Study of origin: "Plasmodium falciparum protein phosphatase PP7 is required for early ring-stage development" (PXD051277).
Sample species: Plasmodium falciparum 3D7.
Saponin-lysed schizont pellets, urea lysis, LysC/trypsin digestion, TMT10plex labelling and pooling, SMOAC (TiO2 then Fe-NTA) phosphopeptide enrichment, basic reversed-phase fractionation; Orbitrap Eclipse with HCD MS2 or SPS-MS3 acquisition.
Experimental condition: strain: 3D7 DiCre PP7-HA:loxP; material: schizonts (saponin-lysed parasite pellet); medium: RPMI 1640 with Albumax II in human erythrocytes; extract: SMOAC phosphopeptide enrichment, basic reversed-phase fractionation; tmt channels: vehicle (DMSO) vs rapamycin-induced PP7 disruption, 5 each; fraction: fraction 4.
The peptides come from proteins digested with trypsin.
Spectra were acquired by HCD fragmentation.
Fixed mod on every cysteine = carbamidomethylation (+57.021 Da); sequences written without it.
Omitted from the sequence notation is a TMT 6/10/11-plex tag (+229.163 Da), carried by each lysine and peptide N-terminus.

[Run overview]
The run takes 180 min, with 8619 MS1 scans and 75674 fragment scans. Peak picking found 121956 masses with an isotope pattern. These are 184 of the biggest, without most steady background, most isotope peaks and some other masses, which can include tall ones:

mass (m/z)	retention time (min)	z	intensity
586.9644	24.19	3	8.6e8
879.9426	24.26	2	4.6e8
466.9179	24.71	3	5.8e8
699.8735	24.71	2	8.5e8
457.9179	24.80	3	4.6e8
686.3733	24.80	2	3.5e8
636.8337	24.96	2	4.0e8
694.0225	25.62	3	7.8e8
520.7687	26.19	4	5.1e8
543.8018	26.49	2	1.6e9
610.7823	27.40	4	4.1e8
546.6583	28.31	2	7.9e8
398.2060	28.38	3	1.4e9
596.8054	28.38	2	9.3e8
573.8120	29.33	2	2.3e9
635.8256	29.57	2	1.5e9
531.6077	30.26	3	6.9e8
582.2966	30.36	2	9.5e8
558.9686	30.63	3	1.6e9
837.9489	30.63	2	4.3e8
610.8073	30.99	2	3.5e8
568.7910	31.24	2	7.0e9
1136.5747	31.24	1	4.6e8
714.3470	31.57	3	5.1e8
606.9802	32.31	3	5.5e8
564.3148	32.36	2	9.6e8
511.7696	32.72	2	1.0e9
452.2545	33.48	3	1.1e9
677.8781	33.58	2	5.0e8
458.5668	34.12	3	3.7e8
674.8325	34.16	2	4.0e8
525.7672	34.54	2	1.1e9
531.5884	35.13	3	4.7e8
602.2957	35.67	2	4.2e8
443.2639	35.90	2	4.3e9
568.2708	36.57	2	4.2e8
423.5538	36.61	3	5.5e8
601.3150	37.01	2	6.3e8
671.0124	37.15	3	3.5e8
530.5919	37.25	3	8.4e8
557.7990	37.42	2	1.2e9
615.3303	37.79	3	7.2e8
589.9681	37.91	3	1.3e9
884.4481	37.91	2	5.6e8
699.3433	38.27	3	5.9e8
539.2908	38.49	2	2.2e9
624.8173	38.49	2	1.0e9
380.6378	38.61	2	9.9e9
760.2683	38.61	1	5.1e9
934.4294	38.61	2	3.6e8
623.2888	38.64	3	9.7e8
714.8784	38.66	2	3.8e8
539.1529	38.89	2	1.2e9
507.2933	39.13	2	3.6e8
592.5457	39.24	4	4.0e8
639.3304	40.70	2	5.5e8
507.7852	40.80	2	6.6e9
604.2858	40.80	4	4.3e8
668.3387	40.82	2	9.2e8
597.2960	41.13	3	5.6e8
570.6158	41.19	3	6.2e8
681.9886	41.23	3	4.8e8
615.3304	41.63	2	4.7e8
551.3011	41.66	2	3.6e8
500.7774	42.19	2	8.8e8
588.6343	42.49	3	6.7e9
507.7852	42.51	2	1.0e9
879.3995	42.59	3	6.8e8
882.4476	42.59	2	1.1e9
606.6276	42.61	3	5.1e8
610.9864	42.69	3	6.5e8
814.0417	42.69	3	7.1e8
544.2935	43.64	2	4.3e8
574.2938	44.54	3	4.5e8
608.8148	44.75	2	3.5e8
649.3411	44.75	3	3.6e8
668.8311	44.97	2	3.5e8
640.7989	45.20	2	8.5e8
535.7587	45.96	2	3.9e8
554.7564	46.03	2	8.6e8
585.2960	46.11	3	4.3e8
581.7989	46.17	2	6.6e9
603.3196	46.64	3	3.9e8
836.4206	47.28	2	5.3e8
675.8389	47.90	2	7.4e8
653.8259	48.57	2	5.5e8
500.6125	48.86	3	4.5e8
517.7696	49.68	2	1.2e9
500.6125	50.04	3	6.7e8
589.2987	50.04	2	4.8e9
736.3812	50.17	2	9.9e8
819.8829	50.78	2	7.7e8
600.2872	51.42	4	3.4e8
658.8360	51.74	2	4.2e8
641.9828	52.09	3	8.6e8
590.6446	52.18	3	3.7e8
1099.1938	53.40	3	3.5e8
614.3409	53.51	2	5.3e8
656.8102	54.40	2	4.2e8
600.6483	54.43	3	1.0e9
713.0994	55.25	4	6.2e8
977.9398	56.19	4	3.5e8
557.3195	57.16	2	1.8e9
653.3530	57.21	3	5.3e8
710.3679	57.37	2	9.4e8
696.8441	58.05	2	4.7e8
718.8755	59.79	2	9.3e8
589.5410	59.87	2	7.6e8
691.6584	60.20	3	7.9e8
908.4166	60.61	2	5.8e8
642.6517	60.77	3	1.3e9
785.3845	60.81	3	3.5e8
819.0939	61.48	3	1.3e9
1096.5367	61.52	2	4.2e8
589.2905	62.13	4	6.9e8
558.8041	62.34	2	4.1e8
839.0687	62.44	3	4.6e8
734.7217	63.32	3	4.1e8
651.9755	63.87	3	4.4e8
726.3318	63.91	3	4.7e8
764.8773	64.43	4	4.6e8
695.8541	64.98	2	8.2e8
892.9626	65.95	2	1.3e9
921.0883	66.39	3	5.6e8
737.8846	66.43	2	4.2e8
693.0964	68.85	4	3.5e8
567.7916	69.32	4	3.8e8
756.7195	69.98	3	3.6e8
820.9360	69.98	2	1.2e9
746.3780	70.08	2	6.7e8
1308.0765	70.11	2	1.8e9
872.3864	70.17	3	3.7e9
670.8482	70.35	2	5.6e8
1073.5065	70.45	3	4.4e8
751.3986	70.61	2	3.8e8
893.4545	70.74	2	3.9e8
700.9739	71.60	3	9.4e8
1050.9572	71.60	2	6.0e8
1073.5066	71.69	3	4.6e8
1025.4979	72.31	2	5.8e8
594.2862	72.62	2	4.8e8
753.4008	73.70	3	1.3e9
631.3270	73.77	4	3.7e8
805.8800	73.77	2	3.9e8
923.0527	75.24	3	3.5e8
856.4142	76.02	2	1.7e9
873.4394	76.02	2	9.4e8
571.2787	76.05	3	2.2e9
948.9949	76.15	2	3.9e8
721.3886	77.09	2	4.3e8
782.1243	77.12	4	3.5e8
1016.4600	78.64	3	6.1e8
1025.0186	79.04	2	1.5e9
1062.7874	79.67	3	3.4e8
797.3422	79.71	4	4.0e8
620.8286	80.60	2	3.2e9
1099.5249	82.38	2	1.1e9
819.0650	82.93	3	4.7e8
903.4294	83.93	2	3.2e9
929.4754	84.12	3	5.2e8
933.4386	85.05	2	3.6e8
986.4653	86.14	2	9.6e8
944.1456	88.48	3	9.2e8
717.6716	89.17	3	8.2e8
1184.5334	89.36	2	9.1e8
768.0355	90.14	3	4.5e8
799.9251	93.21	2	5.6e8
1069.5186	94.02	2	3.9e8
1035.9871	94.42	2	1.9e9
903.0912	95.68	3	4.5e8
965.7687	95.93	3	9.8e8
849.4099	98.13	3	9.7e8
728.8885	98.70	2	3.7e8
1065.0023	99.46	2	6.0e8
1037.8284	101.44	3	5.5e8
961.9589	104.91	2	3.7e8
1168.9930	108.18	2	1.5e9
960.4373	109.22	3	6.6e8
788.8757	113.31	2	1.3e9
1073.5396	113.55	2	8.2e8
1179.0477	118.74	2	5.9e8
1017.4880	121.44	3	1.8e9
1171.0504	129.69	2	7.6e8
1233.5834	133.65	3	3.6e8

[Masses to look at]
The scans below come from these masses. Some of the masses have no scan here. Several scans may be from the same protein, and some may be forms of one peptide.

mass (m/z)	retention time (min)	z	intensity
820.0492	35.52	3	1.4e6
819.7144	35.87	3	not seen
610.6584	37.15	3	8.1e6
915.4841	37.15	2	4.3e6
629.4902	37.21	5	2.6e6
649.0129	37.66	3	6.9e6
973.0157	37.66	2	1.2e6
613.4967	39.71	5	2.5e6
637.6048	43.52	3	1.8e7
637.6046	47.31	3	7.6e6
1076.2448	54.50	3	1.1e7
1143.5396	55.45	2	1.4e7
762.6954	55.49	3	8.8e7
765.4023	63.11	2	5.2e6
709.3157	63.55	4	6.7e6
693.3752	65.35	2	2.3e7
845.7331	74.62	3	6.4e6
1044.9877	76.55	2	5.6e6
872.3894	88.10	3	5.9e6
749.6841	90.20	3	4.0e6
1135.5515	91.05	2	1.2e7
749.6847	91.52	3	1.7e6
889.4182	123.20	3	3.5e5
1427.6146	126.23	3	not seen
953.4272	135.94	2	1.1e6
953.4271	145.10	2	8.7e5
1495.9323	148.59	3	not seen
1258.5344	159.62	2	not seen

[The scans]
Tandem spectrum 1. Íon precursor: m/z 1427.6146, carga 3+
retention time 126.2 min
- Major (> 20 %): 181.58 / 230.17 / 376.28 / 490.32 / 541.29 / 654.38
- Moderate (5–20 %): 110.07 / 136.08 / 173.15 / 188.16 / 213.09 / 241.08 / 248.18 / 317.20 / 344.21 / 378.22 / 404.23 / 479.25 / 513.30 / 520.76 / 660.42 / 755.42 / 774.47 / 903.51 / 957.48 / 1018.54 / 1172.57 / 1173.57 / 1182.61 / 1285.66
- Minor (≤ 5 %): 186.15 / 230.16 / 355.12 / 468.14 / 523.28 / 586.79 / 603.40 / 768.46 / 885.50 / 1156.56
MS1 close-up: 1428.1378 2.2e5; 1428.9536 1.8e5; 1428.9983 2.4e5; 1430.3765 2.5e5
Likeliest peptide: SSHLTSDTNILS[Phospho]DAS[Phospho]DS[Phospho]TINDVNNEYDENGINK (0.15); or SSHLTSDTNILS[Phospho]DASDS[Phospho]T[Phospho]INDVNNEYDENGINK (0.10); or SSHLTSDTNILS[Phospho]DAS[Phospho]DST[Phospho]INDVNNEYDENGINK (0.10); or SSHLTSDTNILS[Phospho]DASDS[Phospho]TINDVNNEY[Phospho]DENGINK (0.10)
The fragments leave the site open.
Fragment annotation (top candidate): imm. H (110.07), imm. Y (136.08), cleaved tag (230.17), b1 (317.20), y1 (376.28), b5²⁺ (378.22), b2 (404.23), b7²⁺ (479.25), y2 (490.32), a3 (513.30), b8-H2O²⁺ (520.76), b3-H2O (523.28), b3 (541.29), b9²⁺ (586.79), y3 (603.40), b4 (654.38), y4 (660.42), b5 (755.42), y5 (774.47), y6-H2O (885.50), y6 (903.51), b7 (957.48), y7 (1018.54), b9 (1172.57), b9+i (1173.57), b10 (1285.66)

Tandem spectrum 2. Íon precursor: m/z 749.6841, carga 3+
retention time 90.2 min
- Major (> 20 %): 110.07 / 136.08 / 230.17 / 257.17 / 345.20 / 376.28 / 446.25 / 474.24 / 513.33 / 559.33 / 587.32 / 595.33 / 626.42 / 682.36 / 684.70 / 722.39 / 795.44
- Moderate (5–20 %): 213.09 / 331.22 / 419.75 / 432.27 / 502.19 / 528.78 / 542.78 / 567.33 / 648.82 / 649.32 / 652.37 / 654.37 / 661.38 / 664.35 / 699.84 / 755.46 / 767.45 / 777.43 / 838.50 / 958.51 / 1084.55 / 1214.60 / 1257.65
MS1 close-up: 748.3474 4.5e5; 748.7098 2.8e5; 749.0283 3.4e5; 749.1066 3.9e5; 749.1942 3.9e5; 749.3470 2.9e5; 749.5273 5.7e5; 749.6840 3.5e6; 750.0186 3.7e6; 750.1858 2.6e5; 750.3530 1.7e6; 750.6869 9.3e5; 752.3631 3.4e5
Likeliest peptide: TTYSLYS[Phospho]GET[Phospho]ELHK (0.99)
Fragment annotation: imm. H (110.07), imm. Y (136.08), cleaved tag (230.17), y2²⁺ (257.17), b1 (331.22), y1 (376.28), y5-H3PO4²⁺ (419.75), b2 (432.27), y2 (513.33), a3 (567.33), b3 (595.33), y3 (626.42), a4 (654.37), b4-H2O (664.35), b4 (682.36), y4 (755.46), a5 (767.45), b5-H2O (777.43), b5 (795.44), y5-H3PO4 (838.50), b6 (958.51), b8-H3PO4 (1084.55)

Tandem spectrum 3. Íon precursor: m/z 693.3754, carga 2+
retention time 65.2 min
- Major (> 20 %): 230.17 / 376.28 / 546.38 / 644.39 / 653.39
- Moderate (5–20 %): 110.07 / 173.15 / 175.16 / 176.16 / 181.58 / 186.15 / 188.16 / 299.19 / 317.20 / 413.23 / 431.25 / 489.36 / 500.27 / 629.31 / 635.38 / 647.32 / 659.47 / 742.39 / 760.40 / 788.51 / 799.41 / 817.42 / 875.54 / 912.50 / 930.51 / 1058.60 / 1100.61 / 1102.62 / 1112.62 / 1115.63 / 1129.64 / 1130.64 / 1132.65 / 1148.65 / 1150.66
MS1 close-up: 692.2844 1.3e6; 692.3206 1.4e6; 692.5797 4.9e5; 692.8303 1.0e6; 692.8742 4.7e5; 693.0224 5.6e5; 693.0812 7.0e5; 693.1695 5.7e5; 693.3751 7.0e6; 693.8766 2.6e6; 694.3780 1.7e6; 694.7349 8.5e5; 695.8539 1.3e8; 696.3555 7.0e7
Likeliest peptide: SNS[Phospho]ELGIK (0.90); or S[Phospho]NSELGIK (0.10)
The fragments leave the site open.
Fragment annotation (top candidate): cleaved tag (230.17), b1 (317.20), y1 (376.28), b2-H2O (413.23), b2 (431.25), y2 (489.36), b3-H3PO4 (500.27), y3 (546.38), b4-H3PO4 (629.31), precursor-H3PO4²⁺ (644.39), y4 (659.47), b5-H3PO4 (742.39), y5 (788.51), b6-H3PO4 (799.41), b7-H3PO4 (912.50)

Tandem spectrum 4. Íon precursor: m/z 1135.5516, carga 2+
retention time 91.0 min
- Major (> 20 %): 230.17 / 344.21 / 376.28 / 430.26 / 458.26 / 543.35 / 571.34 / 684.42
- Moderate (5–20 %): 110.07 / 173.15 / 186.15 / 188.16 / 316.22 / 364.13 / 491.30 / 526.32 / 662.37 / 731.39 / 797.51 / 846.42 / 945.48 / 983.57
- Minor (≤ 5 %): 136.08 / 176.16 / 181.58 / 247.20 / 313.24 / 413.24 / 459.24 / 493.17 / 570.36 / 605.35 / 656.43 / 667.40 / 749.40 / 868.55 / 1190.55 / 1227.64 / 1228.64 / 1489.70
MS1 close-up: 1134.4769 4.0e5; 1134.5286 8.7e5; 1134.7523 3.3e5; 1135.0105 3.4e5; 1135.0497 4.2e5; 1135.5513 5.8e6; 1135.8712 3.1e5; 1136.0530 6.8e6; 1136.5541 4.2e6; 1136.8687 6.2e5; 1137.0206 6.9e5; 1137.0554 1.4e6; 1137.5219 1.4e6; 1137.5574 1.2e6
Likeliest peptide: NNIILADEDVDS[Phospho]GNDK (0.99)
Fragment annotation: cleaved tag (230.17), a1 (316.22), b1 (344.21), y1 (376.28), a2 (430.26), b2 (458.26), y2 (491.30), a3 (543.35), b3 (571.34), y3 (605.35), a4 (656.43), y4 (662.37), b4-NH3 (667.40), b4 (684.42), y5-H3PO4 (731.39), b5 (797.51), y6-H3PO4 (846.42), b6 (868.55), y7-H3PO4 (945.48), b7 (983.57), b9 (1227.64), b9+i (1228.64)

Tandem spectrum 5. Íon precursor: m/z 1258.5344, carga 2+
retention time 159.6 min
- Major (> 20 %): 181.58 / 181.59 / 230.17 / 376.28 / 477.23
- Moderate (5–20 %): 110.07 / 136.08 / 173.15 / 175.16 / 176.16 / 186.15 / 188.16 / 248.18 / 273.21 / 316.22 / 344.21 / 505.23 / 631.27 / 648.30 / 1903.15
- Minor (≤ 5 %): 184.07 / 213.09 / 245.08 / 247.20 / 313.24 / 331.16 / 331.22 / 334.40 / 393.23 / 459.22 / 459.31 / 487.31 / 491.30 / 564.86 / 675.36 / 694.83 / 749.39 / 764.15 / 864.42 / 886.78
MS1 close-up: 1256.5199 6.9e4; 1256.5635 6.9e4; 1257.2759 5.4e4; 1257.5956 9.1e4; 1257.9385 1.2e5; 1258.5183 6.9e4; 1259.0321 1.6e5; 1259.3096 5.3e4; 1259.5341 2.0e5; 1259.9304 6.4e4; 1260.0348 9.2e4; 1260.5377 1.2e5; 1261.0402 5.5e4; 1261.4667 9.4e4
Likeliest peptide: no reliable match

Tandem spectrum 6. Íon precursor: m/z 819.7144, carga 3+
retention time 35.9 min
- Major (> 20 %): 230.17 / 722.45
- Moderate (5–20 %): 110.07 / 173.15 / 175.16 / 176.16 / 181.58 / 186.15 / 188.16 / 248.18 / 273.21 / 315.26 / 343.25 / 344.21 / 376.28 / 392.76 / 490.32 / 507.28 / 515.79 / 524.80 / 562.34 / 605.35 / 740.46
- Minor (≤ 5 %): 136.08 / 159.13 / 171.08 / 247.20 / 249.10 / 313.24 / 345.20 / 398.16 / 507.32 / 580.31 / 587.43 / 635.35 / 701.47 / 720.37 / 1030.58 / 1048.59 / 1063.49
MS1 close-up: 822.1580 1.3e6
Likeliest peptide: KNT[Phospho]MDEHNNDDDNK (0.99)
Fragment annotation: imm. H (110.07), cleaved tag (230.17), y1 (376.28), b3-H3PO4²⁺ (392.76), y2 (490.32), b5-H3PO4²⁺ (515.79), b6-H3PO4²⁺ (580.31), b1 (587.43), y3 (605.35), b2 (701.47), y4 (720.37), b5-H3PO4 (1030.58), y7 (1063.49)

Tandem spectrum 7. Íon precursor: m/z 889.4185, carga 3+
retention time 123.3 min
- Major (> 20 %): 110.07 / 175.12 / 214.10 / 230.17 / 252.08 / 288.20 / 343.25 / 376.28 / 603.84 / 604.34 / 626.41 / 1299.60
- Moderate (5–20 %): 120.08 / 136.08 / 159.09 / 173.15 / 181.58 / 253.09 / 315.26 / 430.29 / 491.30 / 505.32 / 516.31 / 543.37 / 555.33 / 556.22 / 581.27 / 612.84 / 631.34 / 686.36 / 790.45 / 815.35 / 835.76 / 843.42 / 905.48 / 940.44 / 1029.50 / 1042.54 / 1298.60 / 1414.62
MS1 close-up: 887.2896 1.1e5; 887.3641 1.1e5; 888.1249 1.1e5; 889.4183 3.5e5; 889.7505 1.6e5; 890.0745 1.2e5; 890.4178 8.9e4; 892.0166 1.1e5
Likeliest peptide: ISIT[Phospho]PPRDN[Deamidated]GM[Oxidation]EWPDDLDLR (0.90)
Fragment annotation: imm. W (159.09), y1 (175.12), cleaved tag (230.17), y2 (288.20), a1 (315.26), b1 (343.25), b2 (430.29), y4 (516.31), b3 (543.37), int(PDDLD) (556.22), int(PPRDN[Deamidated]) (581.27), b9-H3PO4²⁺ (603.84), b9-H3PO4²⁺+i (604.34), b4-H3PO4 (626.41), y5 (631.34), y7 (843.42), y8 (1029.50), y11-CH4SO (1298.60), y11-CH4SO+i (1299.60)

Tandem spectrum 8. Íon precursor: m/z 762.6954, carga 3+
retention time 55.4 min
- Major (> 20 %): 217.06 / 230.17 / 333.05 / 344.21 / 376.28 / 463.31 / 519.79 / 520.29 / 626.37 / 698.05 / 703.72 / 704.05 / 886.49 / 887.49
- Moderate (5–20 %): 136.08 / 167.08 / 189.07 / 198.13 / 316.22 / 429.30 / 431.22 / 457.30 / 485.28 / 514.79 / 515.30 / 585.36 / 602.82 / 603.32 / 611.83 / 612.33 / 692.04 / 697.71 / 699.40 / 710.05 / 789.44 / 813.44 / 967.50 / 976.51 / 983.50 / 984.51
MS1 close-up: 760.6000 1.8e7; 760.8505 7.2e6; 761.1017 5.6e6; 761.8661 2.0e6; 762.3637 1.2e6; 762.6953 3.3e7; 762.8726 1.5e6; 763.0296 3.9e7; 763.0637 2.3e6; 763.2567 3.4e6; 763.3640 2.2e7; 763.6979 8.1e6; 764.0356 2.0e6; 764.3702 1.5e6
Likeliest peptide: NIQNNRS[Phospho]PS[Phospho]PYYSK (0.99)
Fragment annotation: imm. Y (136.08), cleaved tag (230.17), a1 (316.22), b1 (344.21), y1 (376.28), a2 (429.30), b2 (457.30), y2 (463.31), b6²⁺ (485.28), b7-H3PO4²⁺ (519.79), b7-H3PO4²⁺+i (520.29), b3 (585.36), y3 (626.37), b4 (699.40), y4 (789.44), b5 (813.44), y5 (886.49)

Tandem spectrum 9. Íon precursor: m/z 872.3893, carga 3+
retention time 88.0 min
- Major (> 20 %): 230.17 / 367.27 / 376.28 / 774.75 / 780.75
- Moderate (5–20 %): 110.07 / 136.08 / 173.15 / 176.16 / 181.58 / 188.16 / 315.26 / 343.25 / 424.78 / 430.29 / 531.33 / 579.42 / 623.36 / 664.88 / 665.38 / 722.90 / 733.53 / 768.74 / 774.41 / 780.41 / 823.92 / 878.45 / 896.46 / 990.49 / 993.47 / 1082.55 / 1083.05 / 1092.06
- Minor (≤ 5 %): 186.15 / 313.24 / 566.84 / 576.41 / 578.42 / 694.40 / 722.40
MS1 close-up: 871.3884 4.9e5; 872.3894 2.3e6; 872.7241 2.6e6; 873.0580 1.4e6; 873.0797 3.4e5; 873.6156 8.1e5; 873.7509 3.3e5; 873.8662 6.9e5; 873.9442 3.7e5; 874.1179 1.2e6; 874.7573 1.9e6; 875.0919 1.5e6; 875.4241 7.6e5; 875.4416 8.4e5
Likeliest peptide: LSTYS[Phospho]DDT[Phospho]NVS[Phospho]DDKK (0.70)
Fragment annotation: imm. Y (136.08), cleaved tag (230.17), a1 (315.26), b1 (343.25), y2²⁺ (367.27), y1 (376.28), y3²⁺ (424.78), b2 (430.29), b3 (531.33), y7-H3PO4²⁺ (623.36), b4 (694.40), y2 (733.53), b6-H3PO4 (878.45), b7-H3PO4 (993.47)

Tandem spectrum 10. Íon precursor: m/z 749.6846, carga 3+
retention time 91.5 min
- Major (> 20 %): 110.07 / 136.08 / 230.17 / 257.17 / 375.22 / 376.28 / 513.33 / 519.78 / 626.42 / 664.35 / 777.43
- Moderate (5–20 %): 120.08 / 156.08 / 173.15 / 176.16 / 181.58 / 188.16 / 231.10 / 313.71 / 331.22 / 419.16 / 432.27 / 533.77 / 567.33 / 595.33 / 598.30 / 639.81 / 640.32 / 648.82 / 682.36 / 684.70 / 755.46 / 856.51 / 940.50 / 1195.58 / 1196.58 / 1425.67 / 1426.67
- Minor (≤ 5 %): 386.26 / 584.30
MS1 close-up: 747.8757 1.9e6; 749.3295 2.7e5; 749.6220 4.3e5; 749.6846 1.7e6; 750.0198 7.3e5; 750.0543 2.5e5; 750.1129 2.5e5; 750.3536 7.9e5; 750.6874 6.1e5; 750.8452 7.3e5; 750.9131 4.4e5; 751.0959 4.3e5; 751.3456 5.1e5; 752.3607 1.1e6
The same precursor as scan 2. A modification may sit on another residue here, which would move the fragments between the two sites. Recurring here: scan 2's b1, b2, b3, y1, y2, y2²⁺, y3 and y4.
Likeliest peptide: TTYS[Phospho]LYS[Phospho]GETELHK (0.75); or TTYSLY[Phospho]S[Phospho]GETELHK (0.15)
The fragments leave the site open.
Fragment annotation (top candidate): imm. H (110.07), imm. Y (136.08), cleaved tag (230.17), int(ET) (231.10), y2²⁺ (257.17), y3²⁺ (313.71), b1 (331.22), y1 (376.28), b2 (432.27), y2 (513.33), a3 (567.33), b3 (595.33), y3 (626.42), b4-H3PO4 (664.35), y4 (755.46), b5-H3PO4 (777.43), y5 (856.51), b6-H3PO4 (940.50)

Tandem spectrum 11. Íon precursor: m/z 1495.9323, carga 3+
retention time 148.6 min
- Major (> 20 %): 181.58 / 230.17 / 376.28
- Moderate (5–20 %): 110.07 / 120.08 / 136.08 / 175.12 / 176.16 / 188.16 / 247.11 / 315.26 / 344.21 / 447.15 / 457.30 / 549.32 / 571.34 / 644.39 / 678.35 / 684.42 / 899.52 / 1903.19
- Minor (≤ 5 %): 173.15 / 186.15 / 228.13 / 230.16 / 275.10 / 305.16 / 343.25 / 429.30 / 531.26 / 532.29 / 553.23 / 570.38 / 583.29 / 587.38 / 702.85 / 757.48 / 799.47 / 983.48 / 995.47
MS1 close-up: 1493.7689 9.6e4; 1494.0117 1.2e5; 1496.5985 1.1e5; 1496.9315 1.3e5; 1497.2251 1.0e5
Likeliest peptide: unassigned

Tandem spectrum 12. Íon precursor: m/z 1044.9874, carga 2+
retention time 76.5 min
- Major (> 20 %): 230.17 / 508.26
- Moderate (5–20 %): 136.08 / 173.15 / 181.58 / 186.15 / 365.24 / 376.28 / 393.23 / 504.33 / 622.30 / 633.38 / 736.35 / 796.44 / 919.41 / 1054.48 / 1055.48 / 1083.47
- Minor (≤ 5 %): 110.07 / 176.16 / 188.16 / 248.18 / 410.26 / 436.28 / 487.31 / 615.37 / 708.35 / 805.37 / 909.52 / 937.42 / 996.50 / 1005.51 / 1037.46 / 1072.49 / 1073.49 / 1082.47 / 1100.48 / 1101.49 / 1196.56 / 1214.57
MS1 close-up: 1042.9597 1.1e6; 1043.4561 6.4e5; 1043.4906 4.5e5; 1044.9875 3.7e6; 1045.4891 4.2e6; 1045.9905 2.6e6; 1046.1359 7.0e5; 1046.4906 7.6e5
Likeliest peptide: YDNNS[Phospho]NYIYEQK (0.90); or YDNNSNY[Phospho]IYEQK (0.05)
The fragments leave the site open.
Fragment annotation (top candidate): imm. Y (136.08), cleaved tag (230.17), a1 (365.24), y1 (376.28), b1 (393.23), y2-NH3 (487.31), y2 (504.33), b2 (508.26), y3-H2O (615.37), b3 (622.30), y3 (633.38), a4 (708.35), b4 (736.35), y4 (796.44), b5-H3PO4 (805.37), y5 (909.52), b6-H3PO4 (919.41), b7-H3PO4 (1082.47)

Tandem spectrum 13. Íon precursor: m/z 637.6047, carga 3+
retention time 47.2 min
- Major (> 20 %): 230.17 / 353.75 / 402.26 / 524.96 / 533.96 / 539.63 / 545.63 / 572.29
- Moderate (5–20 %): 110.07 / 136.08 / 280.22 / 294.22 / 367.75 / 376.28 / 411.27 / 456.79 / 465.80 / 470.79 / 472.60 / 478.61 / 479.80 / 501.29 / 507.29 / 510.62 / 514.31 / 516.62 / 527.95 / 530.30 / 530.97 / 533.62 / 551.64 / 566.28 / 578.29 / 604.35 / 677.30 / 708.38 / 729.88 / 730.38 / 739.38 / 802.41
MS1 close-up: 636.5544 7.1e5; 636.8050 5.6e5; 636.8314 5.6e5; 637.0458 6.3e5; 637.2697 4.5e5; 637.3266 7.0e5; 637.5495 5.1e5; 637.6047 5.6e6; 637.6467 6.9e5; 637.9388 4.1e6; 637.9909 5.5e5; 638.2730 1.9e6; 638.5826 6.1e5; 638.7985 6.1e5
Likeliest peptide: no confident match

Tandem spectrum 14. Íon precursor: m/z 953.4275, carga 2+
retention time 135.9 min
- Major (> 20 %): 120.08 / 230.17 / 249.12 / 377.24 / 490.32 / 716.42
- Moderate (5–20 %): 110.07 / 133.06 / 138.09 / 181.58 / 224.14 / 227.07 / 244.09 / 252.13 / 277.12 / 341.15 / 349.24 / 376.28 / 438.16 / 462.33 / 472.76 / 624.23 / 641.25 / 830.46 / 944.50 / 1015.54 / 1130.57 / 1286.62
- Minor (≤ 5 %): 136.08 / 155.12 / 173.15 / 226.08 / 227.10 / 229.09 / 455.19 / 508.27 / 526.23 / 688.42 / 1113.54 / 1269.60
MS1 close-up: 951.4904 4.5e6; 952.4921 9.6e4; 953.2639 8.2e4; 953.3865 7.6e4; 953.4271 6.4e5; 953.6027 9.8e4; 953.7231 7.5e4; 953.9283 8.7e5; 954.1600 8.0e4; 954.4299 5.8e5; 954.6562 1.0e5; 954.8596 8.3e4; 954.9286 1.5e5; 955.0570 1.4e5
Likeliest peptide: FIPENNADSS[Phospho]IFEN (0.65); or FIPENNADS[Phospho]SIFEN (0.30)
The fragments leave the site open.
Fragment annotation (top candidate): imm. F (120.08), y1 (133.06), int(PE) (227.10), int(NN) (229.09), cleaved tag (230.17), y2-H2O (244.09), int(FE-CO) (249.12), int(FE) (277.12), int(PEN) (341.15), a1 (349.24), b1 (377.24), int(PENN) (455.19), a2 (462.33), b2 (490.32), int(PENNA) (526.23), int(PENNAD) (641.25), a4 (688.42), b4 (716.42), b5 (830.46), b6 (944.50), b7 (1015.54), b8-NH3 (1113.54), b8 (1130.57), b10-H3PO4 (1286.62)

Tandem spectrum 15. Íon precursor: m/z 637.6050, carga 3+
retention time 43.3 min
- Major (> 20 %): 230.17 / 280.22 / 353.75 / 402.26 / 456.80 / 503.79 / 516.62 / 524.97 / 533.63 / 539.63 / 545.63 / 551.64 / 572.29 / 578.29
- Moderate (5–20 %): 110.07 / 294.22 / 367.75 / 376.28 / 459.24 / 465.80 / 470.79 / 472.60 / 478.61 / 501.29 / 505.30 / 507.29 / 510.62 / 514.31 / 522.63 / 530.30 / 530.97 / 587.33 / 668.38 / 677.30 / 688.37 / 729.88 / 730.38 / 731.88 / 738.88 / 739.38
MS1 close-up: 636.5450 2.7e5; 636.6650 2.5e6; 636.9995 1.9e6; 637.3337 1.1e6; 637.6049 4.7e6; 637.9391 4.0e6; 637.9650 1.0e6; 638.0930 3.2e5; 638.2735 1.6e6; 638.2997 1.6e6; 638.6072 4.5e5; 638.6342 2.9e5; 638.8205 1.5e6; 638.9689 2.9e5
Likeliest peptide: KFS[Phospho]HSY[Phospho]S[Phospho]RNS (0.25)
Fragment annotation: imm. H (110.07), cleaved tag (230.17), b1²⁺ (294.22), b2²⁺ (367.75), b3-H3PO4²⁺ (402.26), b4-H3PO4²⁺ (470.79), b5-H3PO4²⁺ (514.31)

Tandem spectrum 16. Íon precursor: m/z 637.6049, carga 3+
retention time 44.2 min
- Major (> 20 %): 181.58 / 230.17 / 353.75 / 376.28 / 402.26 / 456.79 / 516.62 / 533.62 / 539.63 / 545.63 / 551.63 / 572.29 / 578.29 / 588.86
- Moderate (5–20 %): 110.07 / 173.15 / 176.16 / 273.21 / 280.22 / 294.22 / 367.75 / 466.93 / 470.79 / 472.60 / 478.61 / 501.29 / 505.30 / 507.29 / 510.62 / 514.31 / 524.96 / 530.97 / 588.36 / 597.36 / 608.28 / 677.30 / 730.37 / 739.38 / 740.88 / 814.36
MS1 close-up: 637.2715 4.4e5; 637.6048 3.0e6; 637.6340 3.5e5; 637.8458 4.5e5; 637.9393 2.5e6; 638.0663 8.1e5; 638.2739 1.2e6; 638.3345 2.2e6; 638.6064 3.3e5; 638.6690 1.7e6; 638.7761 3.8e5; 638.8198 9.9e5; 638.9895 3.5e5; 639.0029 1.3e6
Likeliest peptide: KFS[Phospho]HSY[Phospho]S[Phospho]RNS (0.20); or KFS[Phospho]HS[Phospho]YS[Phospho]RNS (0.20)
The fragments leave the site open.
Fragment annotation (top candidate): imm. H (110.07), cleaved tag (230.17), b1²⁺ (294.22), b2²⁺ (367.75), b3-H3PO4²⁺ (402.26), b4-H3PO4²⁺ (470.79), b5-H3PO4²⁺ (514.31)

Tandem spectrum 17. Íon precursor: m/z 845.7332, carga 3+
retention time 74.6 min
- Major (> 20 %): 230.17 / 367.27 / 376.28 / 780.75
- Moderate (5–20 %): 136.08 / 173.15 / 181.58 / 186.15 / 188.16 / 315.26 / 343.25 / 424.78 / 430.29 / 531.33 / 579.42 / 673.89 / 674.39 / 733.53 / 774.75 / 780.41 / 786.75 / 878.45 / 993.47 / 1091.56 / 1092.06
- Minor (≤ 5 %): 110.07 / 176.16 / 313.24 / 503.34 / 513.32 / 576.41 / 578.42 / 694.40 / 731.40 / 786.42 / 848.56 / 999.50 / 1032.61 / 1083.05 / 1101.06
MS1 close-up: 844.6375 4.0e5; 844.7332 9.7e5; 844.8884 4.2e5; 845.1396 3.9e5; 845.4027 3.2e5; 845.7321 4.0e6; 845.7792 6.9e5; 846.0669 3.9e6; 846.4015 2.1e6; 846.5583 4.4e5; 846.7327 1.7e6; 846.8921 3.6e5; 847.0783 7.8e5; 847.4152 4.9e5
Likeliest peptide: LSTYS[Phospho]DDTNVS[Phospho]DDKK (0.80); or LSTYS[Phospho]DDT[Phospho]NVSDDKK (0.20)
The fragments leave the site open.
Fragment annotation (top candidate): imm. Y (136.08), cleaved tag (230.17), a1 (315.26), b1 (343.25), y2²⁺ (367.27), y1 (376.28), y3²⁺ (424.78), b2 (430.29), a3 (503.34), b3-H2O (513.32), b3 (531.33), y8-H3PO4²⁺ (673.89), y8-H3PO4²⁺+i (674.39), b4 (694.40), y9-H3PO4²⁺ (731.40), y2 (733.53), y3 (848.56), b6-H3PO4 (878.45), b7-H3PO4 (993.47), y5-H3PO4 (1032.61)

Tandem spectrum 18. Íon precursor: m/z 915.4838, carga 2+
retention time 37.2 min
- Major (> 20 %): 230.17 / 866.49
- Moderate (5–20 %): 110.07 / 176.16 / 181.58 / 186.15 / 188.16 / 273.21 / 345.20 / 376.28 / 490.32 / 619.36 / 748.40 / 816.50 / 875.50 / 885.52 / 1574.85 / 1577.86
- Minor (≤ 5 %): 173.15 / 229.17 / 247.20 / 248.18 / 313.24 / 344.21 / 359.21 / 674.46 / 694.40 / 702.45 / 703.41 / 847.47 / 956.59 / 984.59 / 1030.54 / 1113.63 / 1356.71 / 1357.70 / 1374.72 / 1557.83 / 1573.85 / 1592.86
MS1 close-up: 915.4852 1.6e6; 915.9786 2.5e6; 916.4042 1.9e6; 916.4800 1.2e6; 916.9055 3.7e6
Likeliest peptide: DKNS[Phospho]VEENK (0.99)
Fragment annotation: cleaved tag (230.17), b1 (345.20), y1 (376.28), y2 (490.32), y3 (619.36), a2 (674.46), y8-H3PO4²⁺ (694.40), b2 (702.45), y4 (748.40), b3 (816.50), y5 (847.47), precursor-H3PO4²⁺ (866.49), b4-H3PO4 (885.52), b5-H3PO4 (984.59), y7-H3PO4 (1030.54), b6-H3PO4 (1113.63), b8-H3PO4 (1356.71)

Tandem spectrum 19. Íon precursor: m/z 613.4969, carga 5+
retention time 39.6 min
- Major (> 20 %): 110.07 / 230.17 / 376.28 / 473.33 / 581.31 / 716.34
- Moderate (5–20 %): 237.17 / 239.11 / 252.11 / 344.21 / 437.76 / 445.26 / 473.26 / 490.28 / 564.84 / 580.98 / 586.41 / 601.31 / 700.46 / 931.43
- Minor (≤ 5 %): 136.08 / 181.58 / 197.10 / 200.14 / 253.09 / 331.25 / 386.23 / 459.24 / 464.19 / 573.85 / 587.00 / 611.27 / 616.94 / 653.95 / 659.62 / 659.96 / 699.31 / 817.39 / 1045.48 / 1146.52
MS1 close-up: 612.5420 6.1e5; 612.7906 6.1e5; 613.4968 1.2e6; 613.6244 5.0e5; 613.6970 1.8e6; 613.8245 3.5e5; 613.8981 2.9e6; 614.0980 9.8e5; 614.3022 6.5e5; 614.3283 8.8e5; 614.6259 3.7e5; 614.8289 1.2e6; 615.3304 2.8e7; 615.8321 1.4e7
Likeliest peptide: NEQDTNNTHTPNHDEYSHNLPK (0.99)
Fragment annotation: imm. H (110.07), imm. Y (136.08), cleaved tag (230.17), y2²⁺ (237.17), int(TH) (239.11), int(NH) (252.11), int(HD) (253.09), b1 (344.21), y1 (376.28), a2 (445.26), int(PNHD) (464.19), b2 (473.26), y2 (473.33), y3 (586.41), b3 (601.31), b15³⁺ (659.62), b15³⁺+i (659.96), b4-NH3 (699.31), y4 (700.46), b4 (716.34), b5 (817.39), b6 (931.43), b7 (1045.48), b8 (1146.52)

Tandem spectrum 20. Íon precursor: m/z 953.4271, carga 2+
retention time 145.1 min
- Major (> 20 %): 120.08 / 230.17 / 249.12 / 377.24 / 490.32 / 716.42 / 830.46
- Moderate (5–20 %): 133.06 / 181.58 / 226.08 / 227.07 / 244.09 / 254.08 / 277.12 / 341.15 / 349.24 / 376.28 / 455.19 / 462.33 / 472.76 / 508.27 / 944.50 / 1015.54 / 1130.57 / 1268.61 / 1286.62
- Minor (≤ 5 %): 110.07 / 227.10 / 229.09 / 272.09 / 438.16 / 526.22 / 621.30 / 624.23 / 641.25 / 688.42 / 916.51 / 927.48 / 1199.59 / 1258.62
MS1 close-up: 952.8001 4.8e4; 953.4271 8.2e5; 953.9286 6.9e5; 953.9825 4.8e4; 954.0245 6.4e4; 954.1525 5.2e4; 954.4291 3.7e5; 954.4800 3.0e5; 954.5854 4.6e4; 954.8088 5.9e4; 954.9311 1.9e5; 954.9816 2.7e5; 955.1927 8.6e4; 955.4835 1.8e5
Likeliest peptide: FIPENNADS[Phospho]SIFEN (0.70); or FIPENNADSS[Phospho]IFEN (0.30)
The fragments leave the site open.
Fragment annotation (top candidate): imm. F (120.08), y1 (133.06), int(PE) (227.10), int(NN) (229.09), cleaved tag (230.17), y2-H2O (244.09), int(FE-CO) (249.12), int(FE) (277.12), int(PEN) (341.15), a1 (349.24), b1 (377.24), int(PENN) (455.19), a2 (462.33), b2 (490.32), int(PENNA) (526.22), int(PENNAD) (641.25), a4 (688.42), b4 (716.42), b5 (830.46), a6 (916.51), b6-NH3 (927.48), b6 (944.50), b7 (1015.54), b8 (1130.57), b9-H3PO4 (1199.59), b10-H3PO4 (1286.62)

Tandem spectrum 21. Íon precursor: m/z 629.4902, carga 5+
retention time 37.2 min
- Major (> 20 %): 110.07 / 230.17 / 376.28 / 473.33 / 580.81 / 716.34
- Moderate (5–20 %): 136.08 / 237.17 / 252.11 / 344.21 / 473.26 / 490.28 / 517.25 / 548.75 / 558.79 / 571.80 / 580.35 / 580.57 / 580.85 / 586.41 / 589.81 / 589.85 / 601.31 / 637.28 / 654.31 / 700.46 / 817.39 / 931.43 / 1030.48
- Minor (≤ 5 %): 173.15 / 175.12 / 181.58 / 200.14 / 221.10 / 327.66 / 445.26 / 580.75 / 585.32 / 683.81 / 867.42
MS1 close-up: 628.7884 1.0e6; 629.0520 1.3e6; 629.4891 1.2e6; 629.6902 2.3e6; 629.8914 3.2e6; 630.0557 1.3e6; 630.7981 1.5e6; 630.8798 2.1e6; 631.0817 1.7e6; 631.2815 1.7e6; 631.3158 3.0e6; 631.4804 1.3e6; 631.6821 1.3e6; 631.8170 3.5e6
Compared with scan 19, this peptide measures about 79.97 Da heavier. Recurring here: scan 19's b4, b5, b6, y1, y2, y2²⁺, y3 and y4.
Likeliest peptide: NEQDTNNTHT[Phospho]PNHDEYSHNLPK (0.65); or NEQDTNNT[Phospho]HTPNHDEYSHNLPK (0.25); or NEQDTNNTHTPNHDEYS[Phospho]HNLPK (0.05)
The fragments leave the site open.
Fragment annotation (top candidate): imm. H (110.07), imm. Y (136.08), cleaved tag (230.17), y2²⁺ (237.17), int(NH) (252.11), b1 (344.21), y1 (376.28), a2 (445.26), b2 (473.26), y2 (473.33), y3 (586.41), b3 (601.31), b10-H3PO4²⁺ (683.81), y4 (700.46), b4 (716.34), b5 (817.39), b6 (931.43)

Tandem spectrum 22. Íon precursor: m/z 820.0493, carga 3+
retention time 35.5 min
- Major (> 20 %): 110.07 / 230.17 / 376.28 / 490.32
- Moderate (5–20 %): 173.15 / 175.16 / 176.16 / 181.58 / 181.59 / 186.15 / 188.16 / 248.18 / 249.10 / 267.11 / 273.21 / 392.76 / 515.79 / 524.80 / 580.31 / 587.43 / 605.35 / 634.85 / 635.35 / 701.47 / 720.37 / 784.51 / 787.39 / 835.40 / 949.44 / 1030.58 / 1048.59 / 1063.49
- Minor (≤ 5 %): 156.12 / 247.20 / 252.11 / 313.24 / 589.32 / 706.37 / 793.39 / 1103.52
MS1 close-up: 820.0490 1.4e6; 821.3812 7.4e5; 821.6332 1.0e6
Likeliest peptide: KNT[Phospho]MDEHNNDDDNK selected as M+1 (0.99)
Fragment annotation: imm. H (110.07), cleaved tag (230.17), int(EH-H2O) (249.10), int(HN) (252.11), int(EH) (267.11), y1 (376.28), b3-H3PO4²⁺ (392.76), y2 (490.32), b5-H3PO4²⁺ (515.79), b6-H3PO4²⁺ (580.31), b1 (587.43), y3 (605.35), b2 (701.47), y4 (720.37), b3-H3PO4 (784.51), y5 (835.40), y6 (949.44), b5-H3PO4 (1030.58), y7 (1063.49)

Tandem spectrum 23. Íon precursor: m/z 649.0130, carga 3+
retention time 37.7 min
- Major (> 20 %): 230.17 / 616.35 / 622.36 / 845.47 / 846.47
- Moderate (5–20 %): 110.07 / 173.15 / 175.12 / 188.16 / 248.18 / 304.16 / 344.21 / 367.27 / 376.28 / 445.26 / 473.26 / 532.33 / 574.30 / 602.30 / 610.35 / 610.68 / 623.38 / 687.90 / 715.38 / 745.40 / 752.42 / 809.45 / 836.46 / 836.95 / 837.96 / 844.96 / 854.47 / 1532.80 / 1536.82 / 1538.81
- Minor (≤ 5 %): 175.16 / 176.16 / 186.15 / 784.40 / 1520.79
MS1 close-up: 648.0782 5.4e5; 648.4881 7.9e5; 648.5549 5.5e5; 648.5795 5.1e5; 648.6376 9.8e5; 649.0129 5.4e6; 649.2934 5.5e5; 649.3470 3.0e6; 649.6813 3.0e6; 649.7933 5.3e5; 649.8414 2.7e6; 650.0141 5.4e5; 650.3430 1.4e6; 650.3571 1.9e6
Likeliest peptide: NEEIS[Phospho]NSEKK (0.95); or NEEISNS[Phospho]EKK (0.05)
The fragments leave the site open.
Fragment annotation (top candidate): cleaved tag (230.17), b1 (344.21), y2²⁺ (367.27), y1 (376.28), a2 (445.26), b2 (473.26), y5²⁺ (532.33), a3 (574.30), b3 (602.30), precursor-H3PO4³⁺ (616.35), y7-H3PO4²⁺ (623.38), y8-H3PO4²⁺ (687.90), b4 (715.38), y9-H3PO4²⁺ (752.42), b5-H3PO4 (784.40)

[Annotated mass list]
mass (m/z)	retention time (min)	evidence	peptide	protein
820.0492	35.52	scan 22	KNT[Phospho]MDEHNNDDDNK selected as M+1	Uncharacterized protein (C0H4K3)
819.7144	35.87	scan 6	KNT[Phospho]MDEHNNDDDNK	Uncharacterized protein (C0H4K3)
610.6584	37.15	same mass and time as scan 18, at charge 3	DKNS[Phospho]VEENK	Uncharacterized protein (C0H4K3)
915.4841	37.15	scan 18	DKNS[Phospho]VEENK	Uncharacterized protein (C0H4K3)
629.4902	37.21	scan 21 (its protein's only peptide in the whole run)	NEQDTNNTHT[Phospho]PNHDEYSHNLPK (site uncertain)	Parasite-infected erythrocyte surface protein (Q8I488) (rests on one peptide)
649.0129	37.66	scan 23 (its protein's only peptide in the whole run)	NEEIS[Phospho]NSEKK (site uncertain)	WW domain-binding protein 11, putative (Q8ILI4) (rests on one peptide)
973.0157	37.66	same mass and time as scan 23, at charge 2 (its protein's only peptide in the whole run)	NEEIS[Phospho]NSEKK (site uncertain)	WW domain-binding protein 11, putative (Q8ILI4) (rests on one peptide)
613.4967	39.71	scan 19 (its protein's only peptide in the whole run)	NEQDTNNTHTPNHDEYSHNLPK	Parasite-infected erythrocyte surface protein (Q8I488) (rests on one peptide)
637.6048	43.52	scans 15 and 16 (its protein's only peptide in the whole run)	KFS[Phospho]HSY[Phospho]S[Phospho]RNS (only a guess)	Uncharacterized protein (Q8IEQ6), if the peptide is right (rests on one peptide)
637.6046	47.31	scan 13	not assigned	-
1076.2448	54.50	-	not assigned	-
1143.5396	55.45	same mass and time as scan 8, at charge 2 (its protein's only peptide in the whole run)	NIQNNRS[Phospho]PS[Phospho]PYYSK	Uncharacterized protein (Q8IEQ6) (rests on one peptide)
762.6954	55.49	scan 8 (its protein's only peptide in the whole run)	NIQNNRS[Phospho]PS[Phospho]PYYSK	Uncharacterized protein (Q8IEQ6) (rests on one peptide)
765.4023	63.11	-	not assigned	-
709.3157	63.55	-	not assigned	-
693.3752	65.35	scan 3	SNS[Phospho]ELGIK (site uncertain)	DNA topoisomerase 1 (Q8I3Z9)
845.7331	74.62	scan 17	LSTYS[Phospho]DDTNVS[Phospho]DDKK (site uncertain)	Uncharacterized protein (C0H4K3)
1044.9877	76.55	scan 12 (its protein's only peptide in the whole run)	YDNNS[Phospho]NYIYEQK (site uncertain)	PFF0380w (rests on one peptide)
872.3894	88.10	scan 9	LSTYS[Phospho]DDT[Phospho]NVS[Phospho]DDKK (uncertain)	Uncharacterized protein (C0H4K3), if the peptide is right
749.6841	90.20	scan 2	TTYSLYS[Phospho]GET[Phospho]ELHK	DNA topoisomerase 1 (Q8I3Z9)
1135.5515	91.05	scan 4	NNIILADEDVDS[Phospho]GNDK	Uncharacterized protein (C0H4K3)
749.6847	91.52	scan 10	TTYS[Phospho]LYS[Phospho]GETELHK (site uncertain)	DNA topoisomerase 1 (Q8I3Z9)
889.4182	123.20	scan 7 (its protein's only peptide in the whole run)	ISIT[Phospho]PPRDN[Deamidated]GM[Oxidation]EWPDDLDLR	Uncharacterized protein (Q8IEQ6) (rests on one peptide)
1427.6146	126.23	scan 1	SSHLTSDTNILS[Phospho]DAS[Phospho]DS[Phospho]TINDVNNEYDENGINK (only a guess)	DNA topoisomerase 1 (Q8I3Z9), if the peptide is right
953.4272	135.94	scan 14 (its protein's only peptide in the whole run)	FIPENNADSS[Phospho]IFEN (site uncertain)	LSM1 (rests on one peptide)
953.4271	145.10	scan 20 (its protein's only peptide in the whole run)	FIPENNADS[Phospho]SIFEN (site uncertain)	LSM1 (rests on one peptide)
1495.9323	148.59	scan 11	not assigned	-
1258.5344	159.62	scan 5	not assigned	-

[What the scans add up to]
- Scans 2, 3 and 10: 2 peptides of DNA topoisomerase 1 (PF3D7_0510500, Q8I3Z9). These scans cover residues 52-59 and 592-605 of its 839 residues. Scan 1 may belong here too.
- Scans 4, 6, 17, 18 and 22: 4 peptides of Uncharacterized protein (PF3D7_0704000, C0H4K3). These scans cover residues 267-275, 1575-1589, 2062-2077 and 2207-2220 of its 3268 residues. Scan 9 may belong here too.
- Scans 7 and 8: 2 peptides of Uncharacterized protein (PF3D7_1305900, Q8IEQ6). These scans cover residues 190-209 and 404-417 of its 475 residues. Scans 15 and 16 may belong here too.